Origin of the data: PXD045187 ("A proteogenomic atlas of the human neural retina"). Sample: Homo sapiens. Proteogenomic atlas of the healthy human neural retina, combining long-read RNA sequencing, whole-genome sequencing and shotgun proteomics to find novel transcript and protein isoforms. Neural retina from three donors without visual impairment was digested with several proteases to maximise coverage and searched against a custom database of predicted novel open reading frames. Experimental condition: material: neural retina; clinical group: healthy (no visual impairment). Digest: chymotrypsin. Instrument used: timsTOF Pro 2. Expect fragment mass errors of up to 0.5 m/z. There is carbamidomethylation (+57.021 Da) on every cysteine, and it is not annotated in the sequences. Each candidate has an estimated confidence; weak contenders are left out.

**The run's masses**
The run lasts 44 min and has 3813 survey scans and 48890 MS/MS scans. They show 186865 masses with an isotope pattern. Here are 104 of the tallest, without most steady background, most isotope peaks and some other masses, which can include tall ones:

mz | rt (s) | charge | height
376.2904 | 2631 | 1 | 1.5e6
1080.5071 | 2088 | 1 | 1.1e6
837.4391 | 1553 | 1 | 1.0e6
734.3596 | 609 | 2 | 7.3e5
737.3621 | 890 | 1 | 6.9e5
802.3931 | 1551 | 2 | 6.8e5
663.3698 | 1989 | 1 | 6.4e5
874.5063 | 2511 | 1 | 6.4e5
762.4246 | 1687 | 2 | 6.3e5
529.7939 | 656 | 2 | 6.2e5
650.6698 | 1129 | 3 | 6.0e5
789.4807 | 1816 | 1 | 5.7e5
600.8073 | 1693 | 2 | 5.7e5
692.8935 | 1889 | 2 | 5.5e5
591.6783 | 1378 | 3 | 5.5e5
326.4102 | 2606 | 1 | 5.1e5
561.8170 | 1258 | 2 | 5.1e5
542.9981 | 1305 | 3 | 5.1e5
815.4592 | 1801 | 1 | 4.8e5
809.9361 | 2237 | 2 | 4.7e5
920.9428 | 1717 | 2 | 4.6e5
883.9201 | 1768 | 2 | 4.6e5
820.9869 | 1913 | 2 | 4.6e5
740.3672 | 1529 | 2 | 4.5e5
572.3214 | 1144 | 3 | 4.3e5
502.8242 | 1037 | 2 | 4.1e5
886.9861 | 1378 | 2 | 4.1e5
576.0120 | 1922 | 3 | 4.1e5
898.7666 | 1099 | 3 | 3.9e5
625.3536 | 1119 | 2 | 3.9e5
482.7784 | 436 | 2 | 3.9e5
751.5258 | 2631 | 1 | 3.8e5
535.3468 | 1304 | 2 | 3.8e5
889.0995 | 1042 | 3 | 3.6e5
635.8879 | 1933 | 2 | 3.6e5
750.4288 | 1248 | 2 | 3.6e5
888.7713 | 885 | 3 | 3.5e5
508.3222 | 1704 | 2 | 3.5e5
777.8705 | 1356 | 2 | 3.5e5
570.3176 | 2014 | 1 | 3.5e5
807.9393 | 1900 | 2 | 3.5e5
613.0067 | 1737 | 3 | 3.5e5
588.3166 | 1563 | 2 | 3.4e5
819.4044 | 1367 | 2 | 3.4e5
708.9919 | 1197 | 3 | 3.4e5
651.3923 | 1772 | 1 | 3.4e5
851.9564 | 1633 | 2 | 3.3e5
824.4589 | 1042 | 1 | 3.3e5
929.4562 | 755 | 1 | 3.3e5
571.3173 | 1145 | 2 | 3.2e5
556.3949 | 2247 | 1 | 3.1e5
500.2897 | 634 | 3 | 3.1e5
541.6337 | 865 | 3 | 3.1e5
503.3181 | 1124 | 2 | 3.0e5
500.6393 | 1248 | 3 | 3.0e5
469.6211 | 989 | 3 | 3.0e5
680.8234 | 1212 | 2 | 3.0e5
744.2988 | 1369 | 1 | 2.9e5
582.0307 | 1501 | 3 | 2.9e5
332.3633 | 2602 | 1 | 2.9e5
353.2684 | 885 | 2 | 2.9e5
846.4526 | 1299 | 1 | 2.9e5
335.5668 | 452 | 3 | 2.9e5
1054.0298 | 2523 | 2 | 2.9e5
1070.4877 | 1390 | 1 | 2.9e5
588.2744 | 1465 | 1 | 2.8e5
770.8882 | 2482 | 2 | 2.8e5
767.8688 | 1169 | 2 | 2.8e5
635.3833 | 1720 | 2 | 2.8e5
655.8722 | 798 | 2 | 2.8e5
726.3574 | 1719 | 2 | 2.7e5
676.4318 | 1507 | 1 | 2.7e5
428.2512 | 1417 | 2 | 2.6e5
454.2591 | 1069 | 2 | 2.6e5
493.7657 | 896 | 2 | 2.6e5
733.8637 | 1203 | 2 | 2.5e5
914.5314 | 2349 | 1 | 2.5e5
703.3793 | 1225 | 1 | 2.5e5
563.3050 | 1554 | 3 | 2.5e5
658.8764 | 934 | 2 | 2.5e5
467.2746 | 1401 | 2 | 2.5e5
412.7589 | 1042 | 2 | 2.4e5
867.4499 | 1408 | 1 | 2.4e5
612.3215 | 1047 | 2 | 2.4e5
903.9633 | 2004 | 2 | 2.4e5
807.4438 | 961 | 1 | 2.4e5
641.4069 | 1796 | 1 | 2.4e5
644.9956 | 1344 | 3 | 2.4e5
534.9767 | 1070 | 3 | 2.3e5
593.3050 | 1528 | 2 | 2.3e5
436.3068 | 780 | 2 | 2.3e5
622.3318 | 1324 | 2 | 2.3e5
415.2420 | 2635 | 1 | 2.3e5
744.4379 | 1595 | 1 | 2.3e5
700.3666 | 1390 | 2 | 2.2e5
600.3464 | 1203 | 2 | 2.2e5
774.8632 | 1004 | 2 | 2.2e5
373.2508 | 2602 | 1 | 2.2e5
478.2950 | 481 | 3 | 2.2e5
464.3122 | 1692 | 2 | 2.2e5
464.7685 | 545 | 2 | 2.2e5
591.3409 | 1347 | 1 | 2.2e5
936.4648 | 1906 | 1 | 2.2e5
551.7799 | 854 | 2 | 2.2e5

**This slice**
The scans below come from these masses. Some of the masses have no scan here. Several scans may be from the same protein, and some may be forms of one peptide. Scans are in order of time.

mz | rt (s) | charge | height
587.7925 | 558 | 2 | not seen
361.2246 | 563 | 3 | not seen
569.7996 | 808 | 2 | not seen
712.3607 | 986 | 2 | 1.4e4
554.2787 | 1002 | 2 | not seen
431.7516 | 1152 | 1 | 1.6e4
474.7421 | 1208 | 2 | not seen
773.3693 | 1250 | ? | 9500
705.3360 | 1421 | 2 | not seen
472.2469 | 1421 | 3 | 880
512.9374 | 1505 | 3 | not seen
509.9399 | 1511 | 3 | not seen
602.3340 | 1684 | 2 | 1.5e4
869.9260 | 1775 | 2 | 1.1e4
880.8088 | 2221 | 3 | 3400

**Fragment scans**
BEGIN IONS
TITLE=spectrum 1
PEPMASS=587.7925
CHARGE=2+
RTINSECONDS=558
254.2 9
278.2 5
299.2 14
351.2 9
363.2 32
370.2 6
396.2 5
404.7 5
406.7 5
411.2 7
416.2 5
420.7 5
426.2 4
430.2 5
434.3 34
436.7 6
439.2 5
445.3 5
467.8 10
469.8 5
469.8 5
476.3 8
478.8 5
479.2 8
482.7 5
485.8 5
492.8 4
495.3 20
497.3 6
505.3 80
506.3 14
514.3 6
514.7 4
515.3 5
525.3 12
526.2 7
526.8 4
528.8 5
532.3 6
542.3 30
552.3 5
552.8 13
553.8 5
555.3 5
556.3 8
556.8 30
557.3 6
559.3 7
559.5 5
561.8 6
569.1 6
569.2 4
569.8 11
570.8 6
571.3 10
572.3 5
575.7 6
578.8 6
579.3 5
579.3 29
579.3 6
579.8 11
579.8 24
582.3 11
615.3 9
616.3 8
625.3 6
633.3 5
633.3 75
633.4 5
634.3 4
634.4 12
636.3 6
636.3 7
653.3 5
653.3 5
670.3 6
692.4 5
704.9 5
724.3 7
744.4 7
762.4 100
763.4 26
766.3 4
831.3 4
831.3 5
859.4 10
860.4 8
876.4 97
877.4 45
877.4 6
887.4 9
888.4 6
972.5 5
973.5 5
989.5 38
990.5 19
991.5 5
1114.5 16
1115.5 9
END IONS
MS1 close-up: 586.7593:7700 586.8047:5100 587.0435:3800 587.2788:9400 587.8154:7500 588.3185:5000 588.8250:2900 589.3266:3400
Peptide: ANLNEQAARST, 99%
Peak labels: 299.2 -> b3, 363.2 -> y3, 396.2 -> b4-NH3, 416.2 -> y4-H2O, 434.3 -> y4, 495.3 -> y9++, 505.3 -> y5, 506.3 -> y5 iso1, 514.3 -> a5, 525.3 -> b5-NH3, 542.3 -> b5, 615.3 -> y6-H2O, 633.3 -> y6, 653.3 -> b6-NH3, 670.3 -> b6, 724.3 -> b7-NH3, 744.4 -> y7-H2O, 762.4 -> y7, 763.4 -> y7 iso1, 859.4 -> y8-NH3, 876.4 -> y8, 877.4 -> y8 iso1, 972.5 -> y9-NH3, 989.5 -> y9, 990.5 -> y9 iso1

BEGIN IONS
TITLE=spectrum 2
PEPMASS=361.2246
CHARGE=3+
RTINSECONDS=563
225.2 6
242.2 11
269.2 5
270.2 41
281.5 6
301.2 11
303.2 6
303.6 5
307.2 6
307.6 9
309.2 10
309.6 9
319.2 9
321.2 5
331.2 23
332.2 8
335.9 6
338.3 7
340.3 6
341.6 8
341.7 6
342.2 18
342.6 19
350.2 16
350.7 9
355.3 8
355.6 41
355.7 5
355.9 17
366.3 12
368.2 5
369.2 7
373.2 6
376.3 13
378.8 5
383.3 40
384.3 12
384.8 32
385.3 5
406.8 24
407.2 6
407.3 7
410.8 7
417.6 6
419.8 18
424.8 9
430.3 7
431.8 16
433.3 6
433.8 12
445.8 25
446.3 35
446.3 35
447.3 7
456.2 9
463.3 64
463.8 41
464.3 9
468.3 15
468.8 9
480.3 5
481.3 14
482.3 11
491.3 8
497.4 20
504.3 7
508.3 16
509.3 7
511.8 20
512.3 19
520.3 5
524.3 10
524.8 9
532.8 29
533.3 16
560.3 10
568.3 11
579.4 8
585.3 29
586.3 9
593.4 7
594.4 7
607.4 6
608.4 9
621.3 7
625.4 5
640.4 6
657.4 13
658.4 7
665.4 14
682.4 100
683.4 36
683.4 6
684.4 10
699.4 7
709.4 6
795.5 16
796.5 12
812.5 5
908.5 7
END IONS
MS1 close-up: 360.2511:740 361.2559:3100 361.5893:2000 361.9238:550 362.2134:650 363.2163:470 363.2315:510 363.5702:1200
Peptide: RIIPRDRVG, 99%
Peak labels: 242.2 -> a2, 270.2 -> b2, 331.2 -> y3, 350.2 -> y6++, 355.6 -> precursor-H2O+++, 366.3 -> b3-NH3, 376.3 -> b6++, 383.3 -> b3, 384.3 -> b3 iso1, 406.8 -> y7++, 446.3 -> y4, 447.3 -> y4 iso1, 463.3 -> y8++, 480.3 -> b4, 699.4 -> y6, 812.5 -> y7

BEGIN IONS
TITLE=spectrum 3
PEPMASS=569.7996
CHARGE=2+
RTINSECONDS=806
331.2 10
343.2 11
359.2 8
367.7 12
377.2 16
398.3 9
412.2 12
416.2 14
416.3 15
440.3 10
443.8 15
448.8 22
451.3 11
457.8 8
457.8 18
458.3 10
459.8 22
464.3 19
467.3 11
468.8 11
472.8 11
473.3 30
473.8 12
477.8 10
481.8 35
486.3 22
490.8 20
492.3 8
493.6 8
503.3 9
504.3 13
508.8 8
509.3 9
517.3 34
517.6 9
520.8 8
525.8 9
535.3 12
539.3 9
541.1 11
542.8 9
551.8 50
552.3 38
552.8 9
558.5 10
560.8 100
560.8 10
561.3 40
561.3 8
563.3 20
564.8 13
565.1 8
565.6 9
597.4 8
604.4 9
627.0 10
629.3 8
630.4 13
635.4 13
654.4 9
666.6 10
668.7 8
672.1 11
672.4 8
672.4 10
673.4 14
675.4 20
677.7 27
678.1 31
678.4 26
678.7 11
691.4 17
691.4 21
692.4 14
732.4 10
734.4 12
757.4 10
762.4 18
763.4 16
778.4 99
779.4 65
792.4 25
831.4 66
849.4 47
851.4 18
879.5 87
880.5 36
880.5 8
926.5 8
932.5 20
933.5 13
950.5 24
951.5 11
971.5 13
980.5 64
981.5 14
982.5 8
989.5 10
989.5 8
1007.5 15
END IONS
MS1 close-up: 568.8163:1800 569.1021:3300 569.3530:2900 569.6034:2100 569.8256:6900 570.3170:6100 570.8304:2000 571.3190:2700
Peptide: SATTSKVSSTGL, 99%
Peak labels: 343.2 -> b4-H2O, 359.2 -> y4-H2O, 377.2 -> y4, 464.3 -> y5, 560.8 -> precursor-H2O++, 563.3 -> y6, 675.4 -> b7, 691.4 -> y7, 762.4 -> b8, 778.4 -> y8, 779.4 -> y8 iso1, 831.4 -> b9-H2O, 849.4 -> b9, 879.5 -> y9, 880.5 -> y9 iso1, 932.5 -> b10-H2O, 950.5 -> b10, 951.5 -> b10 iso1, 980.5 -> y10, 981.5 -> y10 iso1, 989.5 -> b11-H2O, 1007.5 -> b11

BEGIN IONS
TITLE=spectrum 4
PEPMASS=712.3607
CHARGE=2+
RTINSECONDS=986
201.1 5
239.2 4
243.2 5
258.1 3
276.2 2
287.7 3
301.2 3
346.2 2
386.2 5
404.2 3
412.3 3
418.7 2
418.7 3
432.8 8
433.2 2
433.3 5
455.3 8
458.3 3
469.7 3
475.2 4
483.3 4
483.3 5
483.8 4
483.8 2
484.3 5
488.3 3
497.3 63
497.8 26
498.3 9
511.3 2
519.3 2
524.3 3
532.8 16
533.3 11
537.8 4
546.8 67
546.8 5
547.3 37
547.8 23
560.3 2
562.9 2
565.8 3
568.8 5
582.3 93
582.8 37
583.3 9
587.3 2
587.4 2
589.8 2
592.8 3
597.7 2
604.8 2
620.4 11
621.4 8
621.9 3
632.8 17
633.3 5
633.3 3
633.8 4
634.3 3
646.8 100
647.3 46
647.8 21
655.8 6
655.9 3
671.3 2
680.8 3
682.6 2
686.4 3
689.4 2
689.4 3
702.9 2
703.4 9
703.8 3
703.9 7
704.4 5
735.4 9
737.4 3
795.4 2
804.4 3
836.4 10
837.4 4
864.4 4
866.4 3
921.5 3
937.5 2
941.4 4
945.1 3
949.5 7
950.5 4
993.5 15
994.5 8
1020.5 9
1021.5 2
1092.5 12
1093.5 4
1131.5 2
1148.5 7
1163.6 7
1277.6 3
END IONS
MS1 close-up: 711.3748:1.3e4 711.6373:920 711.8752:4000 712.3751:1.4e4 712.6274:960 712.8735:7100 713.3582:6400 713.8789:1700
Peptide: VRQVHDEEVAEL, 99%
Peak labels: 239.2 -> b2-NH3, 243.2 -> y2-H2O, 455.3 -> a4, 483.3 -> b4, 497.3 -> b8++, 546.8 -> b9++, 560.3 -> y5, 582.3 -> b10++, 620.4 -> b5, 646.8 -> b11++, 671.3 -> y6-H2O, 689.4 -> y6, 703.4 -> precursor-H2O++, 735.4 -> b6, 804.4 -> y7, 836.4 -> a7, 864.4 -> b7, 941.4 -> y8, 993.5 -> b8, 994.5 -> b8 iso1, 1092.5 -> b9, 1093.5 -> b9 iso1, 1163.6 -> b10

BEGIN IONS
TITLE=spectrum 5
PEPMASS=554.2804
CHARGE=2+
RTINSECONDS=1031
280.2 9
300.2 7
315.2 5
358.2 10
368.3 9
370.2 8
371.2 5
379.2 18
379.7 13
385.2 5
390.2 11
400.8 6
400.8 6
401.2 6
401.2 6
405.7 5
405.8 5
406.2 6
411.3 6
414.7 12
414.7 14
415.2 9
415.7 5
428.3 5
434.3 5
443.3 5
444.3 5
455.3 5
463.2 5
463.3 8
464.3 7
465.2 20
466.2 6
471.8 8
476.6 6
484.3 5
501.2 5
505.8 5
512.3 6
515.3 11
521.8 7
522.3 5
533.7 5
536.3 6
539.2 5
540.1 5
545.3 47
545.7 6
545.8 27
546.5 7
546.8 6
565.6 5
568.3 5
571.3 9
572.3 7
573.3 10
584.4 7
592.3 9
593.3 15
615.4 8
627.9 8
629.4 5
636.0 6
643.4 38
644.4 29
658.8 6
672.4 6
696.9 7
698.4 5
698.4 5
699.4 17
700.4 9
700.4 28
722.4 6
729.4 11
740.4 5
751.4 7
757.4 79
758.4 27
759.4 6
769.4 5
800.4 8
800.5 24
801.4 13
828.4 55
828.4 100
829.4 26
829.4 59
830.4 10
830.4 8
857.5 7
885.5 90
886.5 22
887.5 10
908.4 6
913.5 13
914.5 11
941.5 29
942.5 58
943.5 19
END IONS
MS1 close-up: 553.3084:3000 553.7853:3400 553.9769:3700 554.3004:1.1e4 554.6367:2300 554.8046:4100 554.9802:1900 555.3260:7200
Peptide: SARLSGAGGAGGF, 99%
Peak labels: 280.2 -> y3, 315.2 -> b3, 390.2 -> y5-H2O, 411.3 -> b4-NH3, 428.3 -> b4, 465.2 -> y6, 466.2 -> y6 iso1, 515.3 -> b5, 536.3 -> y7, 545.3 -> precursor-H2O++, 572.3 -> b6, 593.3 -> y8, 615.4 -> a7, 643.4 -> b7, 700.4 -> b8, 729.4 -> a9, 740.4 -> b9-NH3, 757.4 -> b9, 758.4 -> b9 iso1, 800.5 -> a10, 828.4 -> b10, 829.4 -> b10 iso1, 885.5 -> b11, 886.5 -> b11 iso1, 942.5 -> b12, 943.5 -> b12 iso1

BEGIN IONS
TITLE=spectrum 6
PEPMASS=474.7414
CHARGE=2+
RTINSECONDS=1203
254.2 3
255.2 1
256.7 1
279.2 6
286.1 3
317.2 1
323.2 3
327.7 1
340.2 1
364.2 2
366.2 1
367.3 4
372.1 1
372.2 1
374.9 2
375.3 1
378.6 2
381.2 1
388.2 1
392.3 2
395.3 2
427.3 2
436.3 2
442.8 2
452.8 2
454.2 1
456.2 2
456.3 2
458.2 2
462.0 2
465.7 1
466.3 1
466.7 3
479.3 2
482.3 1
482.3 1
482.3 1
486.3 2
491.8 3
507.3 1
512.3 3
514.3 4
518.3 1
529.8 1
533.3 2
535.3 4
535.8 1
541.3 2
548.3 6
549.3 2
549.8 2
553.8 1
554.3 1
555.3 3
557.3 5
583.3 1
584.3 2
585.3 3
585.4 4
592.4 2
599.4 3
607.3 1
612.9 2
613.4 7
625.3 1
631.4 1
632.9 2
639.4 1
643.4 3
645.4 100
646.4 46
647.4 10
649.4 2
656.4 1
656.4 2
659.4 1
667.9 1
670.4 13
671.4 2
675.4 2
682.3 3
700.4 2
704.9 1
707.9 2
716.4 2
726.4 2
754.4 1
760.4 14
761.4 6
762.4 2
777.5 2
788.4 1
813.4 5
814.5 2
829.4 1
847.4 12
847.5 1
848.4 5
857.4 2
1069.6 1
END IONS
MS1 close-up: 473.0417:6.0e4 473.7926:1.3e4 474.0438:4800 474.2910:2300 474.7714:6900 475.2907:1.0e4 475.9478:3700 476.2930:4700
Peptide: TSDPRLPY, 99%
Peak labels: 279.2 -> y2, 286.1 -> b3-H2O, 323.2 -> y5++, 548.3 -> y4, 549.3 -> y4 iso1, 557.3 -> b5, 645.4 -> y5, 646.4 -> y5 iso1, 670.4 -> b6, 671.4 -> b6 iso1, 760.4 -> y6, 761.4 -> y6 iso1, 847.4 -> y7

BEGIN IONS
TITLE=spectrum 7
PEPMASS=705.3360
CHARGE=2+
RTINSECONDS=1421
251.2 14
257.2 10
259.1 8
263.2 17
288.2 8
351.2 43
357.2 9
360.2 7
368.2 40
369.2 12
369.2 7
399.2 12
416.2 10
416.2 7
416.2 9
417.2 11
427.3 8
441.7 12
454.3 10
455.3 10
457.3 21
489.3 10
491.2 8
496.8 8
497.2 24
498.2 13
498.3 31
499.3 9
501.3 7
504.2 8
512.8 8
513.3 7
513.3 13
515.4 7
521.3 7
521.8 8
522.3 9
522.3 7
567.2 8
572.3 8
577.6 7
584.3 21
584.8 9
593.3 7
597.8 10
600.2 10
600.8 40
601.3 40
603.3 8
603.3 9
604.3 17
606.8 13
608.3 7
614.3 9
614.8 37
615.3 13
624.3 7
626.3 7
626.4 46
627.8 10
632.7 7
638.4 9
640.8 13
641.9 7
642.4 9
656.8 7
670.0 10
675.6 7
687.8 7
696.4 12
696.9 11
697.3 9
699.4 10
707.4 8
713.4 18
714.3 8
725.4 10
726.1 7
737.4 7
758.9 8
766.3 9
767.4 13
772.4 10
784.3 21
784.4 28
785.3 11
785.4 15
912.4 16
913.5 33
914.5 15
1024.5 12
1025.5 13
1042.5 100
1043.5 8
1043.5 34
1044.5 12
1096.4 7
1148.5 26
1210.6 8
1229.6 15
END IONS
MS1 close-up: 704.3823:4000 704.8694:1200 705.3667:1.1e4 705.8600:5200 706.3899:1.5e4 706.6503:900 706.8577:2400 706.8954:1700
Peptide: AAKNLQSAEEWY, 99%
Peak labels: 351.2 -> y2-NH3, 357.2 -> a4, 368.2 -> y2, 369.2 -> y2 iso1, 497.2 -> y3, 498.3 -> b5, 499.3 -> b5 iso1, 608.3 -> y4-H2O, 614.8 -> b11++, 626.4 -> b6, 670.0 -> y11++, 697.3 -> y5, 713.4 -> b7, 714.3 -> b7 iso1, 767.4 -> b8-NH3, 784.3 -> y6, 784.4 -> b8, 785.3 -> b8 iso1, 912.4 -> y7, 913.5 -> b9, 914.5 -> b9 iso1, 1024.5 -> b10-H2O, 1025.5 -> y8, 1042.5 -> b10, 1043.5 -> b10 iso1, 1210.6 -> b11-H2O

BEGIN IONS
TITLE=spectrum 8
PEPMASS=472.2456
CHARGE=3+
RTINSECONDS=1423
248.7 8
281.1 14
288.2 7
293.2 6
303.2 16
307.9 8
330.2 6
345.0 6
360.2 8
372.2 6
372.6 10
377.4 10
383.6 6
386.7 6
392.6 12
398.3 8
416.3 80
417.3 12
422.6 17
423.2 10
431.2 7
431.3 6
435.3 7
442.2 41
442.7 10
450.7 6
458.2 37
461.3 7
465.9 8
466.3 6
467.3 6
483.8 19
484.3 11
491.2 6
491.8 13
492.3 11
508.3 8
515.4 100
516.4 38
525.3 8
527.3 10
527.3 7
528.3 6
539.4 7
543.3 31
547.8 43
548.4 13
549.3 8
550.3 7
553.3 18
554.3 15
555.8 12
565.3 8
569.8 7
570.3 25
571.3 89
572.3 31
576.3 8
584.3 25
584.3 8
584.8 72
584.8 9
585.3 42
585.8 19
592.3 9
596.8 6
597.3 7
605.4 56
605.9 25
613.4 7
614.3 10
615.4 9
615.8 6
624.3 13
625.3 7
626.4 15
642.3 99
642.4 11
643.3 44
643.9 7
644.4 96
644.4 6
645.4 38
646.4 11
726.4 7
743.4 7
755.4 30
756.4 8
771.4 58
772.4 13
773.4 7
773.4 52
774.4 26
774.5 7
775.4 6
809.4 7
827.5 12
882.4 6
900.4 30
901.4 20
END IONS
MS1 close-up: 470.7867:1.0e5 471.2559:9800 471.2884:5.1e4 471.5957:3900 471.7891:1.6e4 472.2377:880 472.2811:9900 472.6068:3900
Peptide: ERDGLAEEVQRL, 99%
Peak labels: 288.2 -> y2, 398.3 -> y3-H2O, 416.3 -> y3, 417.3 -> y3 iso1, 450.7 -> b8++, 458.2 -> b4, 515.4 -> y4, 516.4 -> y4 iso1, 553.3 -> b5-H2O, 565.3 -> y10++, 571.3 -> b5, 572.3 -> b5 iso1, 624.3 -> b6-H2O, 626.4 -> y5-H2O, 642.3 -> b6 or b11++, 644.4 -> y5, 771.4 -> b7, 772.4 -> b7 iso1, 773.4 -> y6, 774.4 -> y6 iso1, 827.5 -> y7-NH3, 882.4 -> b8-H2O, 900.4 -> b8, 901.4 -> b8 iso1

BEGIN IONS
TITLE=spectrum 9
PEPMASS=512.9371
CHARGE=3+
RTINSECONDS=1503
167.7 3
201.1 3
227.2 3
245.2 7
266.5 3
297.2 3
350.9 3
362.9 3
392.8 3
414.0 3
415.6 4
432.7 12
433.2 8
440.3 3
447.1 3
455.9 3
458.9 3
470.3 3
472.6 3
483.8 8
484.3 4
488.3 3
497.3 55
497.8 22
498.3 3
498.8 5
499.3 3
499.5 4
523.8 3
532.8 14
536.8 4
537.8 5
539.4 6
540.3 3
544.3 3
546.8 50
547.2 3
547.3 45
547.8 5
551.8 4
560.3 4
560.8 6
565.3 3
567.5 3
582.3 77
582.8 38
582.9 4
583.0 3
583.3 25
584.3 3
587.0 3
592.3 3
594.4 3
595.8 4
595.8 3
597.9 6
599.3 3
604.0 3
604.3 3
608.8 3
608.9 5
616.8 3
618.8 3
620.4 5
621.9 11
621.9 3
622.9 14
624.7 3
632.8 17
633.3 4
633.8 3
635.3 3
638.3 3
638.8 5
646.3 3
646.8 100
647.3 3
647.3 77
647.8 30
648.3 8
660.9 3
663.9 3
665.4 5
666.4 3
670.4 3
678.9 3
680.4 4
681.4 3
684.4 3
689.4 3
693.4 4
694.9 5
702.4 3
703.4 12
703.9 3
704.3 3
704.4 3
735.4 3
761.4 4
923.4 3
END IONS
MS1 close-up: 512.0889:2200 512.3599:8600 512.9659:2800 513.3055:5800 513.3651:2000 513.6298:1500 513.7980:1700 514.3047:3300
Relative to scan 4, the neutral mass is about 113.08 Da heavier. Shared peaks include scan 4's b5, b6, b8++, b9++, b10++ and b11++.
Peptide: VRQVHDEEVAELL, 99%
Peak labels: 245.2 -> y2, 432.7 -> b7++, 497.3 -> b8++, 544.3 -> y5, 546.8 -> b9++, 582.3 -> b10++, 620.4 -> b5, 646.8 -> b11++, 703.4 -> b12++, 735.4 -> b6

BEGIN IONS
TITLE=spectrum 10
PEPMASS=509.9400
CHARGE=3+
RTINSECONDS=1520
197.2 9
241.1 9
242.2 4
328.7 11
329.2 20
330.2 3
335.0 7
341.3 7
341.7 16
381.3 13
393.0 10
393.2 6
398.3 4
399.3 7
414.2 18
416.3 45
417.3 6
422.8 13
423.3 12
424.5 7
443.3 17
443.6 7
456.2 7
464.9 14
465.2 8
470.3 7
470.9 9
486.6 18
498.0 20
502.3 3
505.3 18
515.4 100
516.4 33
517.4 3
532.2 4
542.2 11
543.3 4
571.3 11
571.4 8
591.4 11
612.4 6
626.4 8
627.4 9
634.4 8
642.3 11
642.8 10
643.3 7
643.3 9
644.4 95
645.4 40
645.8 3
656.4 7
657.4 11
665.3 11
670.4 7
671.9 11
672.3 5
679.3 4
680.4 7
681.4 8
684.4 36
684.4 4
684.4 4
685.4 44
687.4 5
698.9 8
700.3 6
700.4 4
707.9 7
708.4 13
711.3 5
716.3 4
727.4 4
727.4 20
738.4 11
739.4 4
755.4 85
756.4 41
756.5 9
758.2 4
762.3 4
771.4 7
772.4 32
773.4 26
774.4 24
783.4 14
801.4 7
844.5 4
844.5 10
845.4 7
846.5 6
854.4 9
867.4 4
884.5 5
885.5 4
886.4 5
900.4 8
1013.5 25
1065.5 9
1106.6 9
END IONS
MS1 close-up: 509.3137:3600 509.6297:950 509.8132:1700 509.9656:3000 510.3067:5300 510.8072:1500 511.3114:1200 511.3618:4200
Relative to scan 8, this peptide measures about 113.08 Da heavier. Recurring here: scan 8's y3, y4 and y5. Shifted by that mass: that scan's b4 to 571.3 (b5 here), b5 to 684.4 (b6 here), b7 to 884.5 (b8 here), b8 to 1013.5 (b9 here).
Peptide: LERDGLAEEVQRL, 99%
Peak labels: 381.3 -> b3-H2O, 398.3 -> y3-H2O, 416.3 -> y3, 417.3 -> y3 iso1, 422.8 -> y7++, 515.4 -> y4, 516.4 -> y4 iso1, 571.3 -> b5, 626.4 -> y5-H2O, 627.4 -> y5-NH3, 634.4 -> y11-H2O++, 644.4 -> y5, 645.4 -> y5 iso1, 684.4 -> b6, 707.9 -> y12++, 738.4 -> b7-NH3, 739.4 -> b7-NH3 iso1, 755.4 -> b7, 756.4 -> b7 iso1, 844.5 -> y7, 845.4 -> y7 iso1, 884.5 -> b8, 1013.5 -> b9

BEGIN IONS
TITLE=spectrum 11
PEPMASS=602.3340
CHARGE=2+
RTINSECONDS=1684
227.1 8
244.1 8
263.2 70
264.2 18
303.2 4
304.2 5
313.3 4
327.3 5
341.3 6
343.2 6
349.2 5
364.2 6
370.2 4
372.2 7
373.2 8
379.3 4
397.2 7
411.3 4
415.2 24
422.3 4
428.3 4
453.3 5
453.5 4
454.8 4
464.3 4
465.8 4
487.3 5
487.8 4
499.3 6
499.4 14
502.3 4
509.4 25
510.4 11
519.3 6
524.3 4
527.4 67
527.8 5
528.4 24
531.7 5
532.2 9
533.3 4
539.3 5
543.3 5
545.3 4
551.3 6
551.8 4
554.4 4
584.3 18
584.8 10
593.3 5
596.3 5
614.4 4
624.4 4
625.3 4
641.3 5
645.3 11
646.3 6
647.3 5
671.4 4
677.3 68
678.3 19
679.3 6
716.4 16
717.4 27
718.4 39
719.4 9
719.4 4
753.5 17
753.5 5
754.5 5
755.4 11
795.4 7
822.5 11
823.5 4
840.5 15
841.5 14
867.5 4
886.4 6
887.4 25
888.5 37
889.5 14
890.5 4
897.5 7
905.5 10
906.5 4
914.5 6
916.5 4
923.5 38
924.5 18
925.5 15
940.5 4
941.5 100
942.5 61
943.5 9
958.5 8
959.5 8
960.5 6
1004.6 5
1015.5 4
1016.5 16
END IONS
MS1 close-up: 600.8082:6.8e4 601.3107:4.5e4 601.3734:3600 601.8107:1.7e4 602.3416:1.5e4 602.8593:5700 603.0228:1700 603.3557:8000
Peptide: KVLSVPESTPF, 99%
Peak labels: 263.2 -> y2, 313.3 -> a3, 341.3 -> b3, 364.2 -> y3, 411.3 -> b4-NH3, 428.3 -> b4, 499.4 -> a5, 509.4 -> b5-H2O, 527.4 -> b5, 624.4 -> b6, 677.3 -> y6, 678.3 -> y6 iso1, 753.5 -> b7, 822.5 -> b8-H2O, 840.5 -> b8, 923.5 -> b9-H2O, 941.5 -> b9, 942.5 -> b9 iso1, 958.5 -> y9-H2O

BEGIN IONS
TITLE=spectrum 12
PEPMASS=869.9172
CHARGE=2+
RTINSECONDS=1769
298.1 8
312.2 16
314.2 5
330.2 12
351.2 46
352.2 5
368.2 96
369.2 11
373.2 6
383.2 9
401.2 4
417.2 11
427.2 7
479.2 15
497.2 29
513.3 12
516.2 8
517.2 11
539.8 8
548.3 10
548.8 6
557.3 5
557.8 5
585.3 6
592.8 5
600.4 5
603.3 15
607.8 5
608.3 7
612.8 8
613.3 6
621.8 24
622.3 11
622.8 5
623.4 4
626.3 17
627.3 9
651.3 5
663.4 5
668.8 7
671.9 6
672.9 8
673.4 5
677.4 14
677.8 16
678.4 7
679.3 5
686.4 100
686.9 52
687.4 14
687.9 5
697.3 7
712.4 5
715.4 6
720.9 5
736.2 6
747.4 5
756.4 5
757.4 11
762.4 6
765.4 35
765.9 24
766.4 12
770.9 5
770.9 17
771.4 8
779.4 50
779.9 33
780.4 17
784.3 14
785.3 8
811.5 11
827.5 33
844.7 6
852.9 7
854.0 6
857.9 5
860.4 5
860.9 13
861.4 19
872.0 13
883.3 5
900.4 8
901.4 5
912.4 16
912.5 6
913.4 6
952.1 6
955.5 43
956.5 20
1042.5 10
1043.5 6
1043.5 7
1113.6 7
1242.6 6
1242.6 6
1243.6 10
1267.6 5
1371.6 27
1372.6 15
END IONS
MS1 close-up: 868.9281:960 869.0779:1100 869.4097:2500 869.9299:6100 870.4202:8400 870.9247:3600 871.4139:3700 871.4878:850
Against scan 7, this peptide measures about 329.16 Da heavier. Recurring here: scan 7's y2, y3, y5, y6 and y7. Shifted by that mass: scan 7's b5 to 827.5 (b8 here), b6 to 955.5 (b9 here), b7 to 1042.5 (b10 here), b8 to 1113.6 (b11 here), b9 to 1242.6 (b12 here).
Peptide: ESLAAKNLQSAEEWY, 99%
Peak labels: 312.2 -> b3-H2O, 330.2 -> b3, 351.2 -> y2-NH3, 352.2 -> y2-NH3 iso1, 368.2 -> y2, 369.2 -> y2 iso1, 373.2 -> a4, 383.2 -> b4-H2O, 401.2 -> b4, 479.2 -> y3-H2O, 497.2 -> y3, 600.4 -> b6, 608.3 -> y4-H2O, 621.8 -> b12++, 626.3 -> y4, 627.3 -> y4 iso1, 686.4 -> b13++ or a7, 697.3 -> y5, 779.4 -> b14++, 784.3 -> y6, 785.3 -> y6 iso1, 827.5 -> b8, 860.9 -> precursor-H2O++, 912.4 -> y7, 955.5 -> b9, 956.5 -> b9 iso1, 1042.5 -> b10, 1043.5 -> b10 iso1, 1113.6 -> b11, 1242.6 -> b12, 1267.6 -> y10, 1371.6 -> b13, 1372.6 -> b13 iso1

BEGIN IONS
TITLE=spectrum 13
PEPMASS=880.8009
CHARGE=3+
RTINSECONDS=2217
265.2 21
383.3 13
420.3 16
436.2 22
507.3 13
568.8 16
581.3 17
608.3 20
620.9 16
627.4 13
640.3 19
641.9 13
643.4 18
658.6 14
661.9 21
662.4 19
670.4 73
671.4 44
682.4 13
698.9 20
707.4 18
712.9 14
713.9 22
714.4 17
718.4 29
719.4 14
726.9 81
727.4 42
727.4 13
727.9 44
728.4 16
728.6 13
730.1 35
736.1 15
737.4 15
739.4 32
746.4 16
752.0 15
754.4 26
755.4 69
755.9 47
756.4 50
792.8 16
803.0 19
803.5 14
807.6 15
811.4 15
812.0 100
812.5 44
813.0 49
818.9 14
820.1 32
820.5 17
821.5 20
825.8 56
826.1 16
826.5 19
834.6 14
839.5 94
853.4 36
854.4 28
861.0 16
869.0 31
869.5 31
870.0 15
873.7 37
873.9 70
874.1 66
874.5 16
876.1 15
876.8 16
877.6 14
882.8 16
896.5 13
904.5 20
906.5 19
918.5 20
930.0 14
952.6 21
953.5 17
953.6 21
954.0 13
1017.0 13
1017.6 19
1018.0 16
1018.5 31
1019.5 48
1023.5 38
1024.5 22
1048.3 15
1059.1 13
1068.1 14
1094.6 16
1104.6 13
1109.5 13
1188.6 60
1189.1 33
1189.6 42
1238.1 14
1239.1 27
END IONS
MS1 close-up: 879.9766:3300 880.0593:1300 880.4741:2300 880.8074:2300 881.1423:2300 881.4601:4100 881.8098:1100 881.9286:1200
Peptide: KVPAATSAIITNDGIGINPAQTAGNVF, 99%
Peak labels: 265.2 -> y2, 420.3 -> b9++, 436.2 -> y4, 507.3 -> y5, 608.3 -> y6, 641.9 -> b13++, 670.4 -> b14++, 726.9 -> b15++, 755.4 -> b16++, 812.0 -> b17++, 821.5 -> b9-H2O, 839.5 -> b9, 869.0 -> b18++, 904.5 -> y9, 952.6 -> b10, 1017.0 -> b21++, 1018.5 -> y10, 1188.6 -> y12, 1189.1 -> b25++, 1238.1 -> b26++

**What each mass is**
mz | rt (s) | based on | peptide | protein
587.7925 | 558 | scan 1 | ANLNEQAARST | INA
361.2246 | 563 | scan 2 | RIIPRDRVG | UFM1
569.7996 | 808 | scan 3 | SATTSKVSSTGL | INA
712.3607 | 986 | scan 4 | VRQVHDEEVAEL | INA
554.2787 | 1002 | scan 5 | SARLSGAGGAGGF | INA
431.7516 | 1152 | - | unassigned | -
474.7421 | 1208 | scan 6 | TSDPRLPY | UFM1
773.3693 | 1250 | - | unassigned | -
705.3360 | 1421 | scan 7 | AAKNLQSAEEWY | INA
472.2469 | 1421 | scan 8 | ERDGLAEEVQRL | INA
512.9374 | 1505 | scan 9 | VRQVHDEEVAELL | INA
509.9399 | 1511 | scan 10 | LERDGLAEEVQRL | INA
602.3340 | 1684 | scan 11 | KVLSVPESTPF | UFM1
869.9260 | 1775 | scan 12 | ESLAAKNLQSAEEWY | INA
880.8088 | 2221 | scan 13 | KVPAATSAIITNDGIGINPAQTAGNVF | UFM1

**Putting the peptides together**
- Scans 1, 3, 4, 5, 7, 8, 9, 10 and 12: 9 peptides of Alpha-internexin (INA, Q16352). These scans cover residues 26-38, 166-178, 227-239, 273-287, 292-302 and 433-444 of its 499 residues.
- Scans 2, 6, 11 and 13: 4 peptides of Ubiquitin-fold modifier 1 (UFM1, P61960). These scans cover residues 11-29, 41-67 and 75-83 of its 85 residues.